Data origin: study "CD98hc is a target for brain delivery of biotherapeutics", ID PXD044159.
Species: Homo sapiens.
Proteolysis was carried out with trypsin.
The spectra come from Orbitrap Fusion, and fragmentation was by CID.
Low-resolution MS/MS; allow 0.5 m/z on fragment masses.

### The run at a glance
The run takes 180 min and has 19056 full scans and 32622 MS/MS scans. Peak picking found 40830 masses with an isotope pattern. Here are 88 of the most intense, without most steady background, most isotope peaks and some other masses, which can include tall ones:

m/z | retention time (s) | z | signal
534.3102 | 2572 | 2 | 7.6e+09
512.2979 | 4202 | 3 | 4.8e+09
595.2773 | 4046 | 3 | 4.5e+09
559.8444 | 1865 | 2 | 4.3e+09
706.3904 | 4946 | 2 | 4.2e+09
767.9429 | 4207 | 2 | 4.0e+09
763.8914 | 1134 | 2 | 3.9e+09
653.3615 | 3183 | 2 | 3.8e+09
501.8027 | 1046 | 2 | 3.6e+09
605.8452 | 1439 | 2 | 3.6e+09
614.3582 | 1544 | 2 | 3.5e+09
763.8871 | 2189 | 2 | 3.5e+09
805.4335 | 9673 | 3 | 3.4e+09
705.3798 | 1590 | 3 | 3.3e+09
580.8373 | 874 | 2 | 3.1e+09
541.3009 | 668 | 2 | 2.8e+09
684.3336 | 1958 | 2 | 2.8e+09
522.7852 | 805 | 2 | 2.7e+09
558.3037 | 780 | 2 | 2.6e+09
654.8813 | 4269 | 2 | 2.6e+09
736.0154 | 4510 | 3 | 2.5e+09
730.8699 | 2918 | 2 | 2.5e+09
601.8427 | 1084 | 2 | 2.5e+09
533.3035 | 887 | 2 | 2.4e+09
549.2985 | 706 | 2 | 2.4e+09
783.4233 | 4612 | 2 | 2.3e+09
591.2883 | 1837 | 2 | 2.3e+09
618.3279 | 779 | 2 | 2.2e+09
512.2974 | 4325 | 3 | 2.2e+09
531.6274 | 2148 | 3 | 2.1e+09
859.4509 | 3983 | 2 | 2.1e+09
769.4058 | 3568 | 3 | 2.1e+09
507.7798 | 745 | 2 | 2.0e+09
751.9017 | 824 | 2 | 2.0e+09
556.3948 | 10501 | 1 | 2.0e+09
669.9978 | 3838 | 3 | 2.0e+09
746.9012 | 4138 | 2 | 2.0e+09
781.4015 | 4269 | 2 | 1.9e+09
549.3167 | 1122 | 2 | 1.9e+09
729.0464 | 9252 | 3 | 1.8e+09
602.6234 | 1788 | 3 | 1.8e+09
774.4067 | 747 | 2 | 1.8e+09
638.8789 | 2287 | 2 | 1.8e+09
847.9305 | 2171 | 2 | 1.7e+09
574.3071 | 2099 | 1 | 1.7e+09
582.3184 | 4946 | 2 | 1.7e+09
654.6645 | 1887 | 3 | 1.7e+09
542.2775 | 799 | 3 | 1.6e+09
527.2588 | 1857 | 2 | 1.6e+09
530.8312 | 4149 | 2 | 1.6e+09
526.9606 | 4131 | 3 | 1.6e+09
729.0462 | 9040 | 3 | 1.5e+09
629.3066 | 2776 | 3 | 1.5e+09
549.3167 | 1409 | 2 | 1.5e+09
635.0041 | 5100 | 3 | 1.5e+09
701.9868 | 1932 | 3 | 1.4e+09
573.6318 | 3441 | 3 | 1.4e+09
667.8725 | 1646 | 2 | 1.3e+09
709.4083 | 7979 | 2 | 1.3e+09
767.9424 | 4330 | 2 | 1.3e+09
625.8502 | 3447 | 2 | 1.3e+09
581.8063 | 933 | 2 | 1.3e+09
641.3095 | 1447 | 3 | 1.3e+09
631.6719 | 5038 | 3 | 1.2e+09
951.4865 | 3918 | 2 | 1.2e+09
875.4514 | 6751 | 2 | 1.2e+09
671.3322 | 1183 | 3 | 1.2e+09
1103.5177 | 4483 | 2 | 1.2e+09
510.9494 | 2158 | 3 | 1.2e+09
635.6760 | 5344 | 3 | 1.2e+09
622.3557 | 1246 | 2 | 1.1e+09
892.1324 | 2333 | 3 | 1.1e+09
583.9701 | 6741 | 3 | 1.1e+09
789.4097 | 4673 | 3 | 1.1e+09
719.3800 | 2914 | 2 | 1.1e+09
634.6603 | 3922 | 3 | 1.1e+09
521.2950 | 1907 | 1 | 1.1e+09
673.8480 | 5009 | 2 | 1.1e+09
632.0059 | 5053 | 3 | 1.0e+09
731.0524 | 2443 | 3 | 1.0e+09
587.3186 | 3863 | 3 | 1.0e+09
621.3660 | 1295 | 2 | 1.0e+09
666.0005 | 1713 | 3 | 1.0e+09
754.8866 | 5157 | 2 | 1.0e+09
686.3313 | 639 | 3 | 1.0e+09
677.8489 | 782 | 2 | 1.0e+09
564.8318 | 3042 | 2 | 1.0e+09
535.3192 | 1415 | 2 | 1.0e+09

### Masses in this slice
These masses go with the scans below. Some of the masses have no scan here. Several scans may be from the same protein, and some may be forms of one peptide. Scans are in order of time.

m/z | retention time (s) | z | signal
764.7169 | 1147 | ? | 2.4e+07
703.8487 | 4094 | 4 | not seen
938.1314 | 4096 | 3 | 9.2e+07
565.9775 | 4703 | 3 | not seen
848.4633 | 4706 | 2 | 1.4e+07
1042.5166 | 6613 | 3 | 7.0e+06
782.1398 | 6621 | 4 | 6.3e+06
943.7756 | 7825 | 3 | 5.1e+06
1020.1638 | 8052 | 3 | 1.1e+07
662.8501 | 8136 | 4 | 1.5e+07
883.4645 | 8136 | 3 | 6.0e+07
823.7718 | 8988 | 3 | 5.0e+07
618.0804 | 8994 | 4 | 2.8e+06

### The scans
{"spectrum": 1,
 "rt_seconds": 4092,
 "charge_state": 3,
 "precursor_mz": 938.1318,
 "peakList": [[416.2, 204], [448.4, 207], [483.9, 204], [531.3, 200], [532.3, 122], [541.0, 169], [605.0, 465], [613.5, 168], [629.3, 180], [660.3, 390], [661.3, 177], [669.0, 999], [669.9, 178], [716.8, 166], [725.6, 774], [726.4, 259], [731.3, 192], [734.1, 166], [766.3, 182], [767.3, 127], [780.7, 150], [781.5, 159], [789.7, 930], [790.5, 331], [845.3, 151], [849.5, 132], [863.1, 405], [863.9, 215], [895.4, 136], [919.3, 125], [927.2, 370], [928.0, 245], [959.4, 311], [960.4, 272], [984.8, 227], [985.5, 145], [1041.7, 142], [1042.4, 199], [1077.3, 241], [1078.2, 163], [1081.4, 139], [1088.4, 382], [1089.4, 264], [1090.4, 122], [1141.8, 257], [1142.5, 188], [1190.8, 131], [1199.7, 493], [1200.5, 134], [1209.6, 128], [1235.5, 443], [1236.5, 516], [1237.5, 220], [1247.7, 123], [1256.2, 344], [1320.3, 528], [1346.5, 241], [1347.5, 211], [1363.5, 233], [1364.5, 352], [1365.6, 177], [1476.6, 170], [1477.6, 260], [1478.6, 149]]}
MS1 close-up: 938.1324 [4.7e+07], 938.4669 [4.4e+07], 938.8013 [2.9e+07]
Rank 1: [+229.1629]-GTQLHEANQQLQFENNAEDLQR
P(correct): 99%
Source protein: Spectrin alpha chain, erythrocytic 1 (SPTA1, P02549)
Annotated peaks:
| m/z | ion |
|---|---|
| 416.2 | y3 |
| 448.4 | b6^2 |
| 483.9 | b7^2 |
| 531.3 | y4 |
| 541.0 | b8^2 |
| 605.0 | b9^2 |
| 629.3 | b4 |
| 660.3 | y5 |
| 661.3 | y5 13C |
| 669.0 | b10^2 |
| 725.6 | b11^2 |
| 731.3 | y6 |
| 766.3 | b5 or y19^3 |
| 789.7 | b12^2 |
| 845.3 | y7 |
| 863.1 | b13^2 |
| 895.4 | b6 |
| 927.2 | b14^2 |
| 959.4 | y8 |
| 984.8 | b15^2 |
| 1041.7 | b16^2 |
| 1077.3 | b17^2 |
| 1088.4 | y9 |
| 1089.4 | y9 13C |
| 1141.8 | b18^2 |
| 1235.5 | y10 |
| 1346.5 | y11-NH3 |
| 1347.5 | y11-NH3 13C |
| 1363.5 | y11 |
| 1476.6 | y12 |

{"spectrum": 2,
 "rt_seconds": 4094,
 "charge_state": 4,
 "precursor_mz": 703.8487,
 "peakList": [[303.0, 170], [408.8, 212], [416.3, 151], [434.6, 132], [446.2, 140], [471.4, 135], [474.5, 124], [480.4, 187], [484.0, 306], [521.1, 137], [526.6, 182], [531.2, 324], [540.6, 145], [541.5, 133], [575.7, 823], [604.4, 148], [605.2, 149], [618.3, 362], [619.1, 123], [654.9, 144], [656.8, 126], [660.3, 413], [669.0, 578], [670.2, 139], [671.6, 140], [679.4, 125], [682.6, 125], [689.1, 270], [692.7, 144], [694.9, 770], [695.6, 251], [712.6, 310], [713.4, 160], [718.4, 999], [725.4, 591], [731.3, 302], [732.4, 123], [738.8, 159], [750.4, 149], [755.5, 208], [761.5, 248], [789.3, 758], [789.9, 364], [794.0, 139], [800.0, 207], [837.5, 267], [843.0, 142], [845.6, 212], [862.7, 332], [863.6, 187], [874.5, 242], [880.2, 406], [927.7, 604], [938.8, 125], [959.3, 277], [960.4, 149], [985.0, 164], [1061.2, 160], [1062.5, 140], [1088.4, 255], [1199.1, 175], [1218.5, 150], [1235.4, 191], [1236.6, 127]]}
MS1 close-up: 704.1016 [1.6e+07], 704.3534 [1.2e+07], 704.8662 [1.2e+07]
Same neutral mass as scan 1, in a different charge state and at about the same time. Recurring here: scan 1's b15^2, y3, y4, y5, y6, y8, y9 and y10.
Rank 1: [+229.1629]-GTQLHEANQQLQFENNAEDLQR
P(correct): 99%
Source protein: Spectrin alpha chain, erythrocytic 1 (SPTA1, P02549)
Annotated peaks:
| m/z | ion |
|---|---|
| 303.0 | y2 |
| 416.3 | y3 |
| 480.4 | y8^2 |
| 484.0 | b7^2 |
| 531.2 | y4 |
| 540.6 | b8^2 |
| 618.3 | y10^2 |
| 660.3 | y5 |
| 669.0 | b10^2 |
| 682.6 | y11^2 |
| 725.4 | b11^2 |
| 731.3 | y6 |
| 732.4 | y6 13C |
| 738.8 | y12^2 |
| 789.3 | b12^2 |
| 843.0 | y21^3 |
| 862.7 | b13^2 |
| 927.7 | b14^2 |
| 959.3 | y8 |
| 960.4 | y8 13C |
| 985.0 | b15^2 |
| 1062.5 | b8-H2O |
| 1088.4 | y9 |
| 1199.1 | b19^2 |
| 1218.5 | y10-NH3 |
| 1235.4 | y10 |

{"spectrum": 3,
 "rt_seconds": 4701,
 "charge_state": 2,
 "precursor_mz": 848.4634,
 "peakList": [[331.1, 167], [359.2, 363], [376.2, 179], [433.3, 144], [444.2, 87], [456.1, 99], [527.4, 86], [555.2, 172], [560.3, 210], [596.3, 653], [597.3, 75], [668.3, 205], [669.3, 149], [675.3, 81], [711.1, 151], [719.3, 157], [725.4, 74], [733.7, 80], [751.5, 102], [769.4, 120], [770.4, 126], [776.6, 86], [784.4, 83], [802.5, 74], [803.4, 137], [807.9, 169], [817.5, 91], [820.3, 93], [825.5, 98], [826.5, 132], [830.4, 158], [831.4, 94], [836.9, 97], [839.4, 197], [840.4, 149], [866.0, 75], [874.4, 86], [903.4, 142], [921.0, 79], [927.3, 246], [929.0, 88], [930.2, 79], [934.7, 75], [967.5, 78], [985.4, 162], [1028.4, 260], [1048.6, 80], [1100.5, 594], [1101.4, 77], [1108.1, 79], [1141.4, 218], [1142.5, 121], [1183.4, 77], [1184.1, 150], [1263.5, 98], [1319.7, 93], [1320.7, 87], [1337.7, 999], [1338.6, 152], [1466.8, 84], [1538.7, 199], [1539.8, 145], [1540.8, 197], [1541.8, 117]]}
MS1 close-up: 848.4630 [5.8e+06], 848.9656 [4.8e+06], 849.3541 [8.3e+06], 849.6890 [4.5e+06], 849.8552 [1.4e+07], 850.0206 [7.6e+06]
Rank 1: [+229.1629]-EPVLTSEDYGK[+229.1629]
P(correct): 99%
Source protein: Spectrin alpha chain, erythrocytic 1 (SPTA1, P02549)
Annotated peaks:
| m/z | ion |
|---|---|
| 331.1 | a1 |
| 359.2 | b1 |
| 376.2 | y1 |
| 433.3 | y2 |
| 456.1 | b2 |
| 527.4 | a3 |
| 555.2 | b3 |
| 596.3 | y3 |
| 597.3 | y3 13C |
| 668.3 | b4 |
| 769.4 | b5 |
| 839.4 | precursor-H2O^2 |
| 927.3 | y6 |
| 967.5 | b7-H2O |
| 985.4 | b7 |
| 1028.4 | y7 |
| 1100.5 | b8 |
| 1101.4 | b8 13C |
| 1141.4 | y8 |
| 1142.5 | y8 13C |
| 1263.5 | b9 |
| 1337.7 | y10 |
| 1338.6 | y10 13C |

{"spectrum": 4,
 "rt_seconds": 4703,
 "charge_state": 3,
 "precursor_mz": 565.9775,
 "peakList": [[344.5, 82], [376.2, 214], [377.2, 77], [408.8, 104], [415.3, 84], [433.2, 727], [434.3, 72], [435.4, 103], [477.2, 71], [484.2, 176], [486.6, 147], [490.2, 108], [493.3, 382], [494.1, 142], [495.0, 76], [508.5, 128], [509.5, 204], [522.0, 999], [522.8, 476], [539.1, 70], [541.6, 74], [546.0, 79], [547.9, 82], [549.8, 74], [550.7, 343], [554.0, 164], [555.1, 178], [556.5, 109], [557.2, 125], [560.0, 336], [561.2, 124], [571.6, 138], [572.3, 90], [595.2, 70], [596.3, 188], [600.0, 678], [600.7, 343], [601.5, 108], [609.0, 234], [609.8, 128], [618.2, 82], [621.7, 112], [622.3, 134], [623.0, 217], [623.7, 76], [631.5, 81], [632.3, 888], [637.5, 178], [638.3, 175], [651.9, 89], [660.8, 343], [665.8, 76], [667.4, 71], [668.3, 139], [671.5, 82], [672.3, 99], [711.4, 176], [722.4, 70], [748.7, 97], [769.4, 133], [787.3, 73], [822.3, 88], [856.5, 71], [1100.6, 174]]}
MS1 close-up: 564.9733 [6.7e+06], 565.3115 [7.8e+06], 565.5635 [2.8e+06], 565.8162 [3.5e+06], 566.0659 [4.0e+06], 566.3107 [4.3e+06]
The same neutral mass as scan 3, at another charge and at about the same time. Shared peaks include scan 3's b4, b5, b8, y1, y2 and y3.
Rank 1: [+229.1629]-EPVLTSEDYGK[+229.1629]
P(correct): 99%
Source protein: Spectrin alpha chain, erythrocytic 1 (SPTA1, P02549)
Annotated peaks:
| m/z | ion |
|---|---|
| 376.2 | y1 |
| 377.2 | y1 13C |
| 433.2 | y2 |
| 434.3 | y2 13C |
| 484.2 | b7-H2O^2 |
| 493.3 | b7^2 |
| 550.7 | b8^2 |
| 560.0 | precursor-H2O^3 |
| 571.6 | y8^2 |
| 596.3 | y3 |
| 632.3 | b9^2 |
| 651.9 | b10-H2O^2 |
| 660.8 | b10^2 |
| 668.3 | b4 |
| 711.4 | y4 |
| 769.4 | b5 |
| 822.3 | y5-H2O |
| 856.5 | b6 |
| 1100.6 | b8 |

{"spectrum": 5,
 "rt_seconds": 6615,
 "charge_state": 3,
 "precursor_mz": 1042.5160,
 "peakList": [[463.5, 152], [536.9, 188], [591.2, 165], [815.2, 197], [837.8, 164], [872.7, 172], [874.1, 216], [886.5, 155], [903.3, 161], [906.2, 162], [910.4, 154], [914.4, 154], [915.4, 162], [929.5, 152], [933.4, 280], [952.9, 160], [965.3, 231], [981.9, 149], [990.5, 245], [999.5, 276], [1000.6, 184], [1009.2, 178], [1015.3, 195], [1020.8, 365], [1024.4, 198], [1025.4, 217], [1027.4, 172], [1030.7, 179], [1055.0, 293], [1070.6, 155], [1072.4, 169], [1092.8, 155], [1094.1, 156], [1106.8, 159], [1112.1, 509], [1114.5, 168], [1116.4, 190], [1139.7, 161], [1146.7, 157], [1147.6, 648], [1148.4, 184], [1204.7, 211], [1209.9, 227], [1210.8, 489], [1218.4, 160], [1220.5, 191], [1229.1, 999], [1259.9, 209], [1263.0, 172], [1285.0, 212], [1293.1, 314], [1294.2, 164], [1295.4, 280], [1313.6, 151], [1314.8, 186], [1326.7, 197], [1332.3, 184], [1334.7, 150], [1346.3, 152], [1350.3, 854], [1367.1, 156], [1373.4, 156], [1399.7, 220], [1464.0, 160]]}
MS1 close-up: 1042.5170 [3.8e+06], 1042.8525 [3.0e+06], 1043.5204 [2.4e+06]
Rank 1: VVEVNQYANEC[+57.0215]AEENHPDLPLIQSK[+229.1629]
P(correct): 99%
Source protein: Spectrin alpha chain, erythrocytic 1 (SPTA1, P02549)
Annotated peaks:
| m/z | ion |
|---|---|
| 463.5 | y2 |
| 591.2 | y3 |
| 886.5 | b8-NH3 |
| 910.4 | y14^2 |
| 990.5 | y15^2 |
| 999.5 | b9-H2O |
| 1000.6 | b9-H2O 13C |
| 1055.0 | y16^2 |
| 1106.8 | b19^2 |
| 1112.1 | y17^2 |
| 1147.6 | y18^2 |
| 1229.1 | y19^2 |
| 1293.1 | y20^2 |
| 1332.3 | b23^2 |
| 1350.3 | y21^2 |
| 1399.7 | y22^2 |

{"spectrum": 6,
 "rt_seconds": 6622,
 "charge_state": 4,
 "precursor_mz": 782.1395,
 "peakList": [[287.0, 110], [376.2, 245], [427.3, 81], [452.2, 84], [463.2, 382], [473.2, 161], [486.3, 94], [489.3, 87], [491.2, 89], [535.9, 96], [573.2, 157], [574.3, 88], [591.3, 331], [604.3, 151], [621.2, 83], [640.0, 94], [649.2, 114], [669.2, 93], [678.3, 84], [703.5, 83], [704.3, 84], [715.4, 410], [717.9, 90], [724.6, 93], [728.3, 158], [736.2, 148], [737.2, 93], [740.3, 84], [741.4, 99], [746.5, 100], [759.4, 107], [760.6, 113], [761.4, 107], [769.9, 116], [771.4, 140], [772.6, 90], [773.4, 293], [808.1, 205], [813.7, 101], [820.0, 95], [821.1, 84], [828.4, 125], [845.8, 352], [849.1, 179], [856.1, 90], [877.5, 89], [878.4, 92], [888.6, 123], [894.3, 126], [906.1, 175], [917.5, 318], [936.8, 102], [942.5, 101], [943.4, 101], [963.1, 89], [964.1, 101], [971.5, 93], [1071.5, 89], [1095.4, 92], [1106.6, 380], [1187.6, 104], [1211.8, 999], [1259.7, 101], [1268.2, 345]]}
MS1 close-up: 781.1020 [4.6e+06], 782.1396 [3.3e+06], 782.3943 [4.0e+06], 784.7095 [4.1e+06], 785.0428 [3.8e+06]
The same neutral mass as scan 5, at another charge and at about the same time. Shared peaks include scan 5's b19^2, y2 and y3.
Rank 1: VVEVNQYANEC[+57.0215]AEENHPDLPLIQSK[+229.1629]
P(correct): 90%
Source protein: Spectrin alpha chain, erythrocytic 1 (SPTA1, P02549)
Annotated peaks:
| m/z | ion |
|---|---|
| 376.2 | y1 |
| 427.3 | b4 |
| 463.2 | y2 |
| 591.3 | y3 |
| 669.2 | b6 |
| 704.3 | y4 |
| 1106.6 | b19^2 |
| 1211.8 | b21^2 |
| 1268.2 | b22^2 |

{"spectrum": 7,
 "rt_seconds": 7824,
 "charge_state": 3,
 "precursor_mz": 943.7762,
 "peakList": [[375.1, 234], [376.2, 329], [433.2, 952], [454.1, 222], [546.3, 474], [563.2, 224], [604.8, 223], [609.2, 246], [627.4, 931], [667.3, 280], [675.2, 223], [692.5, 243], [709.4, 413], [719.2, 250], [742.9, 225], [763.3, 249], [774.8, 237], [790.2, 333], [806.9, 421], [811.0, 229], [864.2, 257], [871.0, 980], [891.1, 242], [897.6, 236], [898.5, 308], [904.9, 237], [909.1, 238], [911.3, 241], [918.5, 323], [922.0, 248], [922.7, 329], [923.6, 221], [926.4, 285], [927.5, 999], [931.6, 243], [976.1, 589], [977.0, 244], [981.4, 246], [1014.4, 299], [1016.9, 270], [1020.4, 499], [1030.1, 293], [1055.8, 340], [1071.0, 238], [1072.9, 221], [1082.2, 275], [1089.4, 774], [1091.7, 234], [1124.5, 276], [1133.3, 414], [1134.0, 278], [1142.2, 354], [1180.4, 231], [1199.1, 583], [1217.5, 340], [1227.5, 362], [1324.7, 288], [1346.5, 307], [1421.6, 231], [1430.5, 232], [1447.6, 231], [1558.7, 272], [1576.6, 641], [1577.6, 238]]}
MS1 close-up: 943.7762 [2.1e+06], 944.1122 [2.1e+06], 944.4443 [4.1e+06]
Rank 1: DTEDEEAWIQETEPSATSTYLGK[+229.1629]
P(correct): 99%
Source protein: Spectrin alpha chain, erythrocytic 1 (SPTA1, P02549)
Annotated peaks:
| m/z | ion |
|---|---|
| 376.2 | y1 |
| 433.2 | y2 |
| 546.3 | y3 |
| 609.2 | b10^2 |
| 627.4 | y10^2 |
| 709.4 | y4 |
| 719.2 | b6 |
| 790.2 | b7 |
| 806.9 | y13^2 |
| 871.0 | y14^2 |
| 897.6 | y6 |
| 927.5 | y15^2 |
| 981.4 | y7-NH3 |
| 1020.4 | y16^2 |
| 1055.8 | y17^2 |
| 1089.4 | b9 |
| 1142.2 | b20^2 |
| 1199.1 | b21^2 |
| 1217.5 | b10 |
| 1227.5 | b22^2 |
| 1346.5 | b11 |
| 1430.5 | b12-NH3 |
| 1447.6 | b12 |
| 1576.6 | b13 |
| 1577.6 | b13 13C |

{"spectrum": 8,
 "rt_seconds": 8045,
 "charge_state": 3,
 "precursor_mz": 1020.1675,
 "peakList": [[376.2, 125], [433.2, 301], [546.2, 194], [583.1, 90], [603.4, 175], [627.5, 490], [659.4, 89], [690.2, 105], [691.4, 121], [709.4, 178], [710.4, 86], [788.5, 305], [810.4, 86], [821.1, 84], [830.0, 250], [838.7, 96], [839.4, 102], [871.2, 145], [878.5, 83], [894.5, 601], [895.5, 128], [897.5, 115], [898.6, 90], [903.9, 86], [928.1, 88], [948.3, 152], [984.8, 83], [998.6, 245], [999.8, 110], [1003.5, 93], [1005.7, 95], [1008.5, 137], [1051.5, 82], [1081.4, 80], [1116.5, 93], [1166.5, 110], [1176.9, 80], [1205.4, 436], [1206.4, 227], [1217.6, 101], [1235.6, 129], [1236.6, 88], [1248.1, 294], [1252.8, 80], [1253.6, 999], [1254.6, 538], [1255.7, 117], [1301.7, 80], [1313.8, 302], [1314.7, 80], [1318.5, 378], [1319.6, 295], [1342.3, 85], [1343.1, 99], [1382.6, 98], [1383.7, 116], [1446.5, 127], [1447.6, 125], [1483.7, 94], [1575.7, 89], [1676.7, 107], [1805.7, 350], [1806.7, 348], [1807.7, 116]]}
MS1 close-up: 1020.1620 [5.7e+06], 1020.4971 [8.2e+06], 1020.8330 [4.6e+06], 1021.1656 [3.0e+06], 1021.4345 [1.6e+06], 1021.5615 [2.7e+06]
Relative to scan 7, this peptide measures about 229.17 Da heavier. Shared peaks include scan 7's y1, y2, y3, y4, y6, y10^2 and y14^2. Moved by the same mass: scan 7's b6 to 948.3, b9 to 1318.5, b10 to 1446.5, b11 to 1575.7, b12 to 1676.7.
Rank 1: [+229.1629]-DTEDEEAWIQETEPSATSTYLGK[+229.1629]
P(correct): 99%
Source protein: Spectrin alpha chain, erythrocytic 1 (SPTA1, P02549)
Annotated peaks:
| m/z | ion |
|---|---|
| 376.2 | y1 |
| 433.2 | y2 |
| 546.2 | y3 |
| 603.4 | b8^2 |
| 627.5 | y10^2 |
| 690.2 | b4 |
| 709.4 | y4 |
| 710.4 | y4 13C |
| 788.5 | b11^2 |
| 810.4 | y5 |
| 830.0 | b12-H2O^2 |
| 838.7 | b12^2 |
| 871.2 | y14^2 |
| 894.5 | b13-H2O^2 |
| 897.5 | y6 |
| 903.9 | b13^2 |
| 948.3 | b6 |
| 998.6 | y7 |
| 1051.5 | y8-H2O |
| 1081.4 | b17^2 |
| 1166.5 | b19-H2O^2 |
| 1176.9 | y19-NH3^2 |
| 1205.4 | b8 |
| 1206.4 | b8 13C |
| 1235.6 | y10-H2O |
| 1248.1 | b20-H2O^2 |
| 1253.6 | y10 |
| 1254.6 | y10 13C |
| 1313.8 | b21^2 |
| 1318.5 | b9 |
| 1319.6 | b9 13C |
| 1342.3 | b22^2 |
| 1382.6 | y11 |
| 1446.5 | b10 |
| 1447.6 | b10 13C |
| 1483.7 | y12 |
| 1575.7 | b11 |
| 1676.7 | b12 |
| 1805.7 | b13 |
| 1806.7 | b13 13C |

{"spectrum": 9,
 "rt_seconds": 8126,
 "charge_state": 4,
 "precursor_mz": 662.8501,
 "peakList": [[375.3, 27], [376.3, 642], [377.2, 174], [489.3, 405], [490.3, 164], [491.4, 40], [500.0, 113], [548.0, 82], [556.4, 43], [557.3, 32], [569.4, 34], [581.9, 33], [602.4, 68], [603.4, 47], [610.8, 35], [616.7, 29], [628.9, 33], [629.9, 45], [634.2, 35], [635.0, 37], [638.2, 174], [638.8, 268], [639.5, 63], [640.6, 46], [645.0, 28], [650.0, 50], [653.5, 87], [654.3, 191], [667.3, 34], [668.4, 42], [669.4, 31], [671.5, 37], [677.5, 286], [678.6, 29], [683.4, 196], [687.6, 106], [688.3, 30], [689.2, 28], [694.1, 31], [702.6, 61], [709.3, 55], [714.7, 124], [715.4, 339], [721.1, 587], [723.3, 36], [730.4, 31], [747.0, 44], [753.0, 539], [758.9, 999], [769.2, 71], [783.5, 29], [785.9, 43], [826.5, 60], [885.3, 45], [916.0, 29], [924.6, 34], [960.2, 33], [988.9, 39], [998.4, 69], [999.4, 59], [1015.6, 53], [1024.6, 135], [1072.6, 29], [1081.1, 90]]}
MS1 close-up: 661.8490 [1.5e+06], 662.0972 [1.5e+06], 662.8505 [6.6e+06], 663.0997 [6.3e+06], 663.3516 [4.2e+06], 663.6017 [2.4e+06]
Rank 1: [+229.1629]-EPIVDNTNYGADEEAAGALLK[+229.1629]
P(correct): 99%
Source protein: Spectrin alpha chain, erythrocytic 1 (SPTA1, P02549)
Annotated peaks:
| m/z | ion |
|---|---|
| 376.3 | y1 |
| 377.2 | y1 13C |
| 489.3 | y2 |
| 490.3 | y2 13C |
| 500.0 | b7^2 |
| 569.4 | b3 |
| 602.4 | y3 |
| 668.4 | b4 |
| 687.6 | y12^2 |
| 730.4 | y5 |
| 998.4 | b7 |

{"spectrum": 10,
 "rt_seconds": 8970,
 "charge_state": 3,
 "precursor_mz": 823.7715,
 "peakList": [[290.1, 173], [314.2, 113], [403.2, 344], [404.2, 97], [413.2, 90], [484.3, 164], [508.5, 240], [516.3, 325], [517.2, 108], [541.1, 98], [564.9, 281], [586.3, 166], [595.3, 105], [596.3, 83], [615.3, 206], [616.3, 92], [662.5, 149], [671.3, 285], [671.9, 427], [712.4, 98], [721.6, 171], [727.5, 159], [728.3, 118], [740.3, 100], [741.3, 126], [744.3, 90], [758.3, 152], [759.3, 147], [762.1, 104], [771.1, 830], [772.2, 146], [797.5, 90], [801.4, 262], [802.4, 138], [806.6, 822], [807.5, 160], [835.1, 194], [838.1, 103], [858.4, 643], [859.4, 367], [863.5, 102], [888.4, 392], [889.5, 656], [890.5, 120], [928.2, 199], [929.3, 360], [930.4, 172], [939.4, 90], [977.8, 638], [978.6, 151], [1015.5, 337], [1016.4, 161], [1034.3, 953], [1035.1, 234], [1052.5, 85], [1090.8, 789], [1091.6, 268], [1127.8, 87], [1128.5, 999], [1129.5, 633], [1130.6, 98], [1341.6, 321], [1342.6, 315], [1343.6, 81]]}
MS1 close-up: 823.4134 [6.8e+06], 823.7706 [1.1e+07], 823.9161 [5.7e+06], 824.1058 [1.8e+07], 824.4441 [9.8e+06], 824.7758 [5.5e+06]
Rank 1: [+229.1629]-TAAINADELPTDVAGGEVLLDR
P(correct): 99%
Source protein: Spectrin alpha chain, erythrocytic 1 (SPTA1, P02549)
Annotated peaks:
| m/z | ion |
|---|---|
| 290.1 | y2 |
| 403.2 | y3 |
| 404.2 | y3 13C |
| 516.3 | y4 |
| 517.2 | y4 13C |
| 564.9 | b9^2 |
| 586.3 | b4 |
| 615.3 | y5 |
| 616.3 | y5 13C |
| 671.3 | y13^2 |
| 712.4 | b12-H2O^2 |
| 721.6 | b12^2 |
| 744.3 | y6 |
| 762.1 | b13-H2O^2 |
| 771.1 | b13^2 |
| 797.5 | b14-H2O^2 |
| 801.4 | y7 |
| 802.4 | y7 13C |
| 806.6 | b14^2 |
| 835.1 | b15^2 |
| 858.4 | y8 |
| 859.4 | y8 13C |
| 863.5 | b16^2 |
| 928.2 | b17^2 |
| 929.3 | y9 |
| 930.4 | y9 13C |
| 977.8 | b18^2 |
| 1015.5 | b8 |
| 1016.4 | b8 13C |
| 1034.3 | b19^2 or y20^2 |
| 1090.8 | b20^2 |
| 1128.5 | b9 |
| 1129.5 | b9 13C |
| 1341.6 | y13 |
| 1342.6 | y13 13C |

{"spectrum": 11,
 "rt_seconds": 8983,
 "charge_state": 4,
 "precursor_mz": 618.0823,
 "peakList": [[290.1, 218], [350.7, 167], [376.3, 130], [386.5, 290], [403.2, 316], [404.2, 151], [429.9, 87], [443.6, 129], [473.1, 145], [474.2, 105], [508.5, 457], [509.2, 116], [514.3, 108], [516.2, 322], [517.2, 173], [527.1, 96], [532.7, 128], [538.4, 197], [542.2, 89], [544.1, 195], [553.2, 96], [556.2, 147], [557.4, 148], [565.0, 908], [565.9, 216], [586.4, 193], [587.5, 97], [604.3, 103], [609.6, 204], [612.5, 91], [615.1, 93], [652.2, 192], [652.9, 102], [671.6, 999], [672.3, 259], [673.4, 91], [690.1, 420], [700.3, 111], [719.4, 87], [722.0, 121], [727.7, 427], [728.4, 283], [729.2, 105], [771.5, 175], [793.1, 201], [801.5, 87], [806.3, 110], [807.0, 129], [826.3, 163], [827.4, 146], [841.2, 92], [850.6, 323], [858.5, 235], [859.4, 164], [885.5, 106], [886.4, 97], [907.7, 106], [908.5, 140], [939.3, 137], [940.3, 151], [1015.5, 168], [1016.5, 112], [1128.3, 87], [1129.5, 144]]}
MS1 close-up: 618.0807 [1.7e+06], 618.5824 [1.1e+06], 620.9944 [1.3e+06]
Same neutral mass as scan 10, in a different charge state and at about the same time. Shared peaks include scan 10's b8, b9^2, y2, y3, y4, y7, y8 and y13^2.
Rank 1: [+229.1629]-TAAINADELPTDVAGGEVLLDR
P(correct): 99%
Source protein: Spectrin alpha chain, erythrocytic 1 (SPTA1, P02549)
Annotated peaks:
| m/z | ion |
|---|---|
| 290.1 | y2 |
| 403.2 | y3 |
| 429.9 | y8^2 |
| 508.5 | b8^2 |
| 516.2 | y4 |
| 565.0 | b9^2 |
| 586.4 | b4 |
| 587.5 | b4 13C |
| 671.6 | y13^2 |
| 700.3 | b5 |
| 727.7 | y14^2 |
| 771.5 | b6 |
| 801.5 | y7 |
| 858.5 | y8 |
| 859.4 | y8 13C |
| 885.5 | y17^2 |
| 1015.5 | b8 |
| 1016.5 | b8 13C |

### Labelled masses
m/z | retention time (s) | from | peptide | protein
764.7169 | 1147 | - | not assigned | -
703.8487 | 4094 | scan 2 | [+229.1629]-GTQLHEANQQLQFENNAEDLQR | SPTA1
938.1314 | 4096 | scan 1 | [+229.1629]-GTQLHEANQQLQFENNAEDLQR | SPTA1
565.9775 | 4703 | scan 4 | [+229.1629]-EPVLTSEDYGK[+229.1629] | SPTA1
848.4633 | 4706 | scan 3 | [+229.1629]-EPVLTSEDYGK[+229.1629] | SPTA1
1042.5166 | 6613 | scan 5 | VVEVNQYANEC[+57.0215]AEENHPDLPLIQSK[+229.1629] | SPTA1
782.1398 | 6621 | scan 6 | VVEVNQYANEC[+57.0215]AEENHPDLPLIQSK[+229.1629] | SPTA1
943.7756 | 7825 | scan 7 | DTEDEEAWIQETEPSATSTYLGK[+229.1629] | SPTA1
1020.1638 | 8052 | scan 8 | [+229.1629]-DTEDEEAWIQETEPSATSTYLGK[+229.1629] | SPTA1
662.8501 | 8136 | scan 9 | [+229.1629]-EPIVDNTNYGADEEAAGALLK[+229.1629] | SPTA1
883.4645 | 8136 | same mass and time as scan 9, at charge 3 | [+229.1629]-EPIVDNTNYGADEEAAGALLK[+229.1629] | SPTA1
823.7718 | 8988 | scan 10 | [+229.1629]-TAAINADELPTDVAGGEVLLDR | SPTA1
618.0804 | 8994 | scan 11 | [+229.1629]-TAAINADELPTDVAGGEVLLDR | SPTA1

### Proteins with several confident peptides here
- Scans 1, 2, 3, 4, 5, 6, 7, 8, 9, 10 and 11: 6 peptides of Spectrin alpha chain, erythrocytic 1 (SPTA1, P02549). These scans cover residues 214-238, 284-294, 390-411, 680-701, 801-823 and 919-939 of its 2419 residues.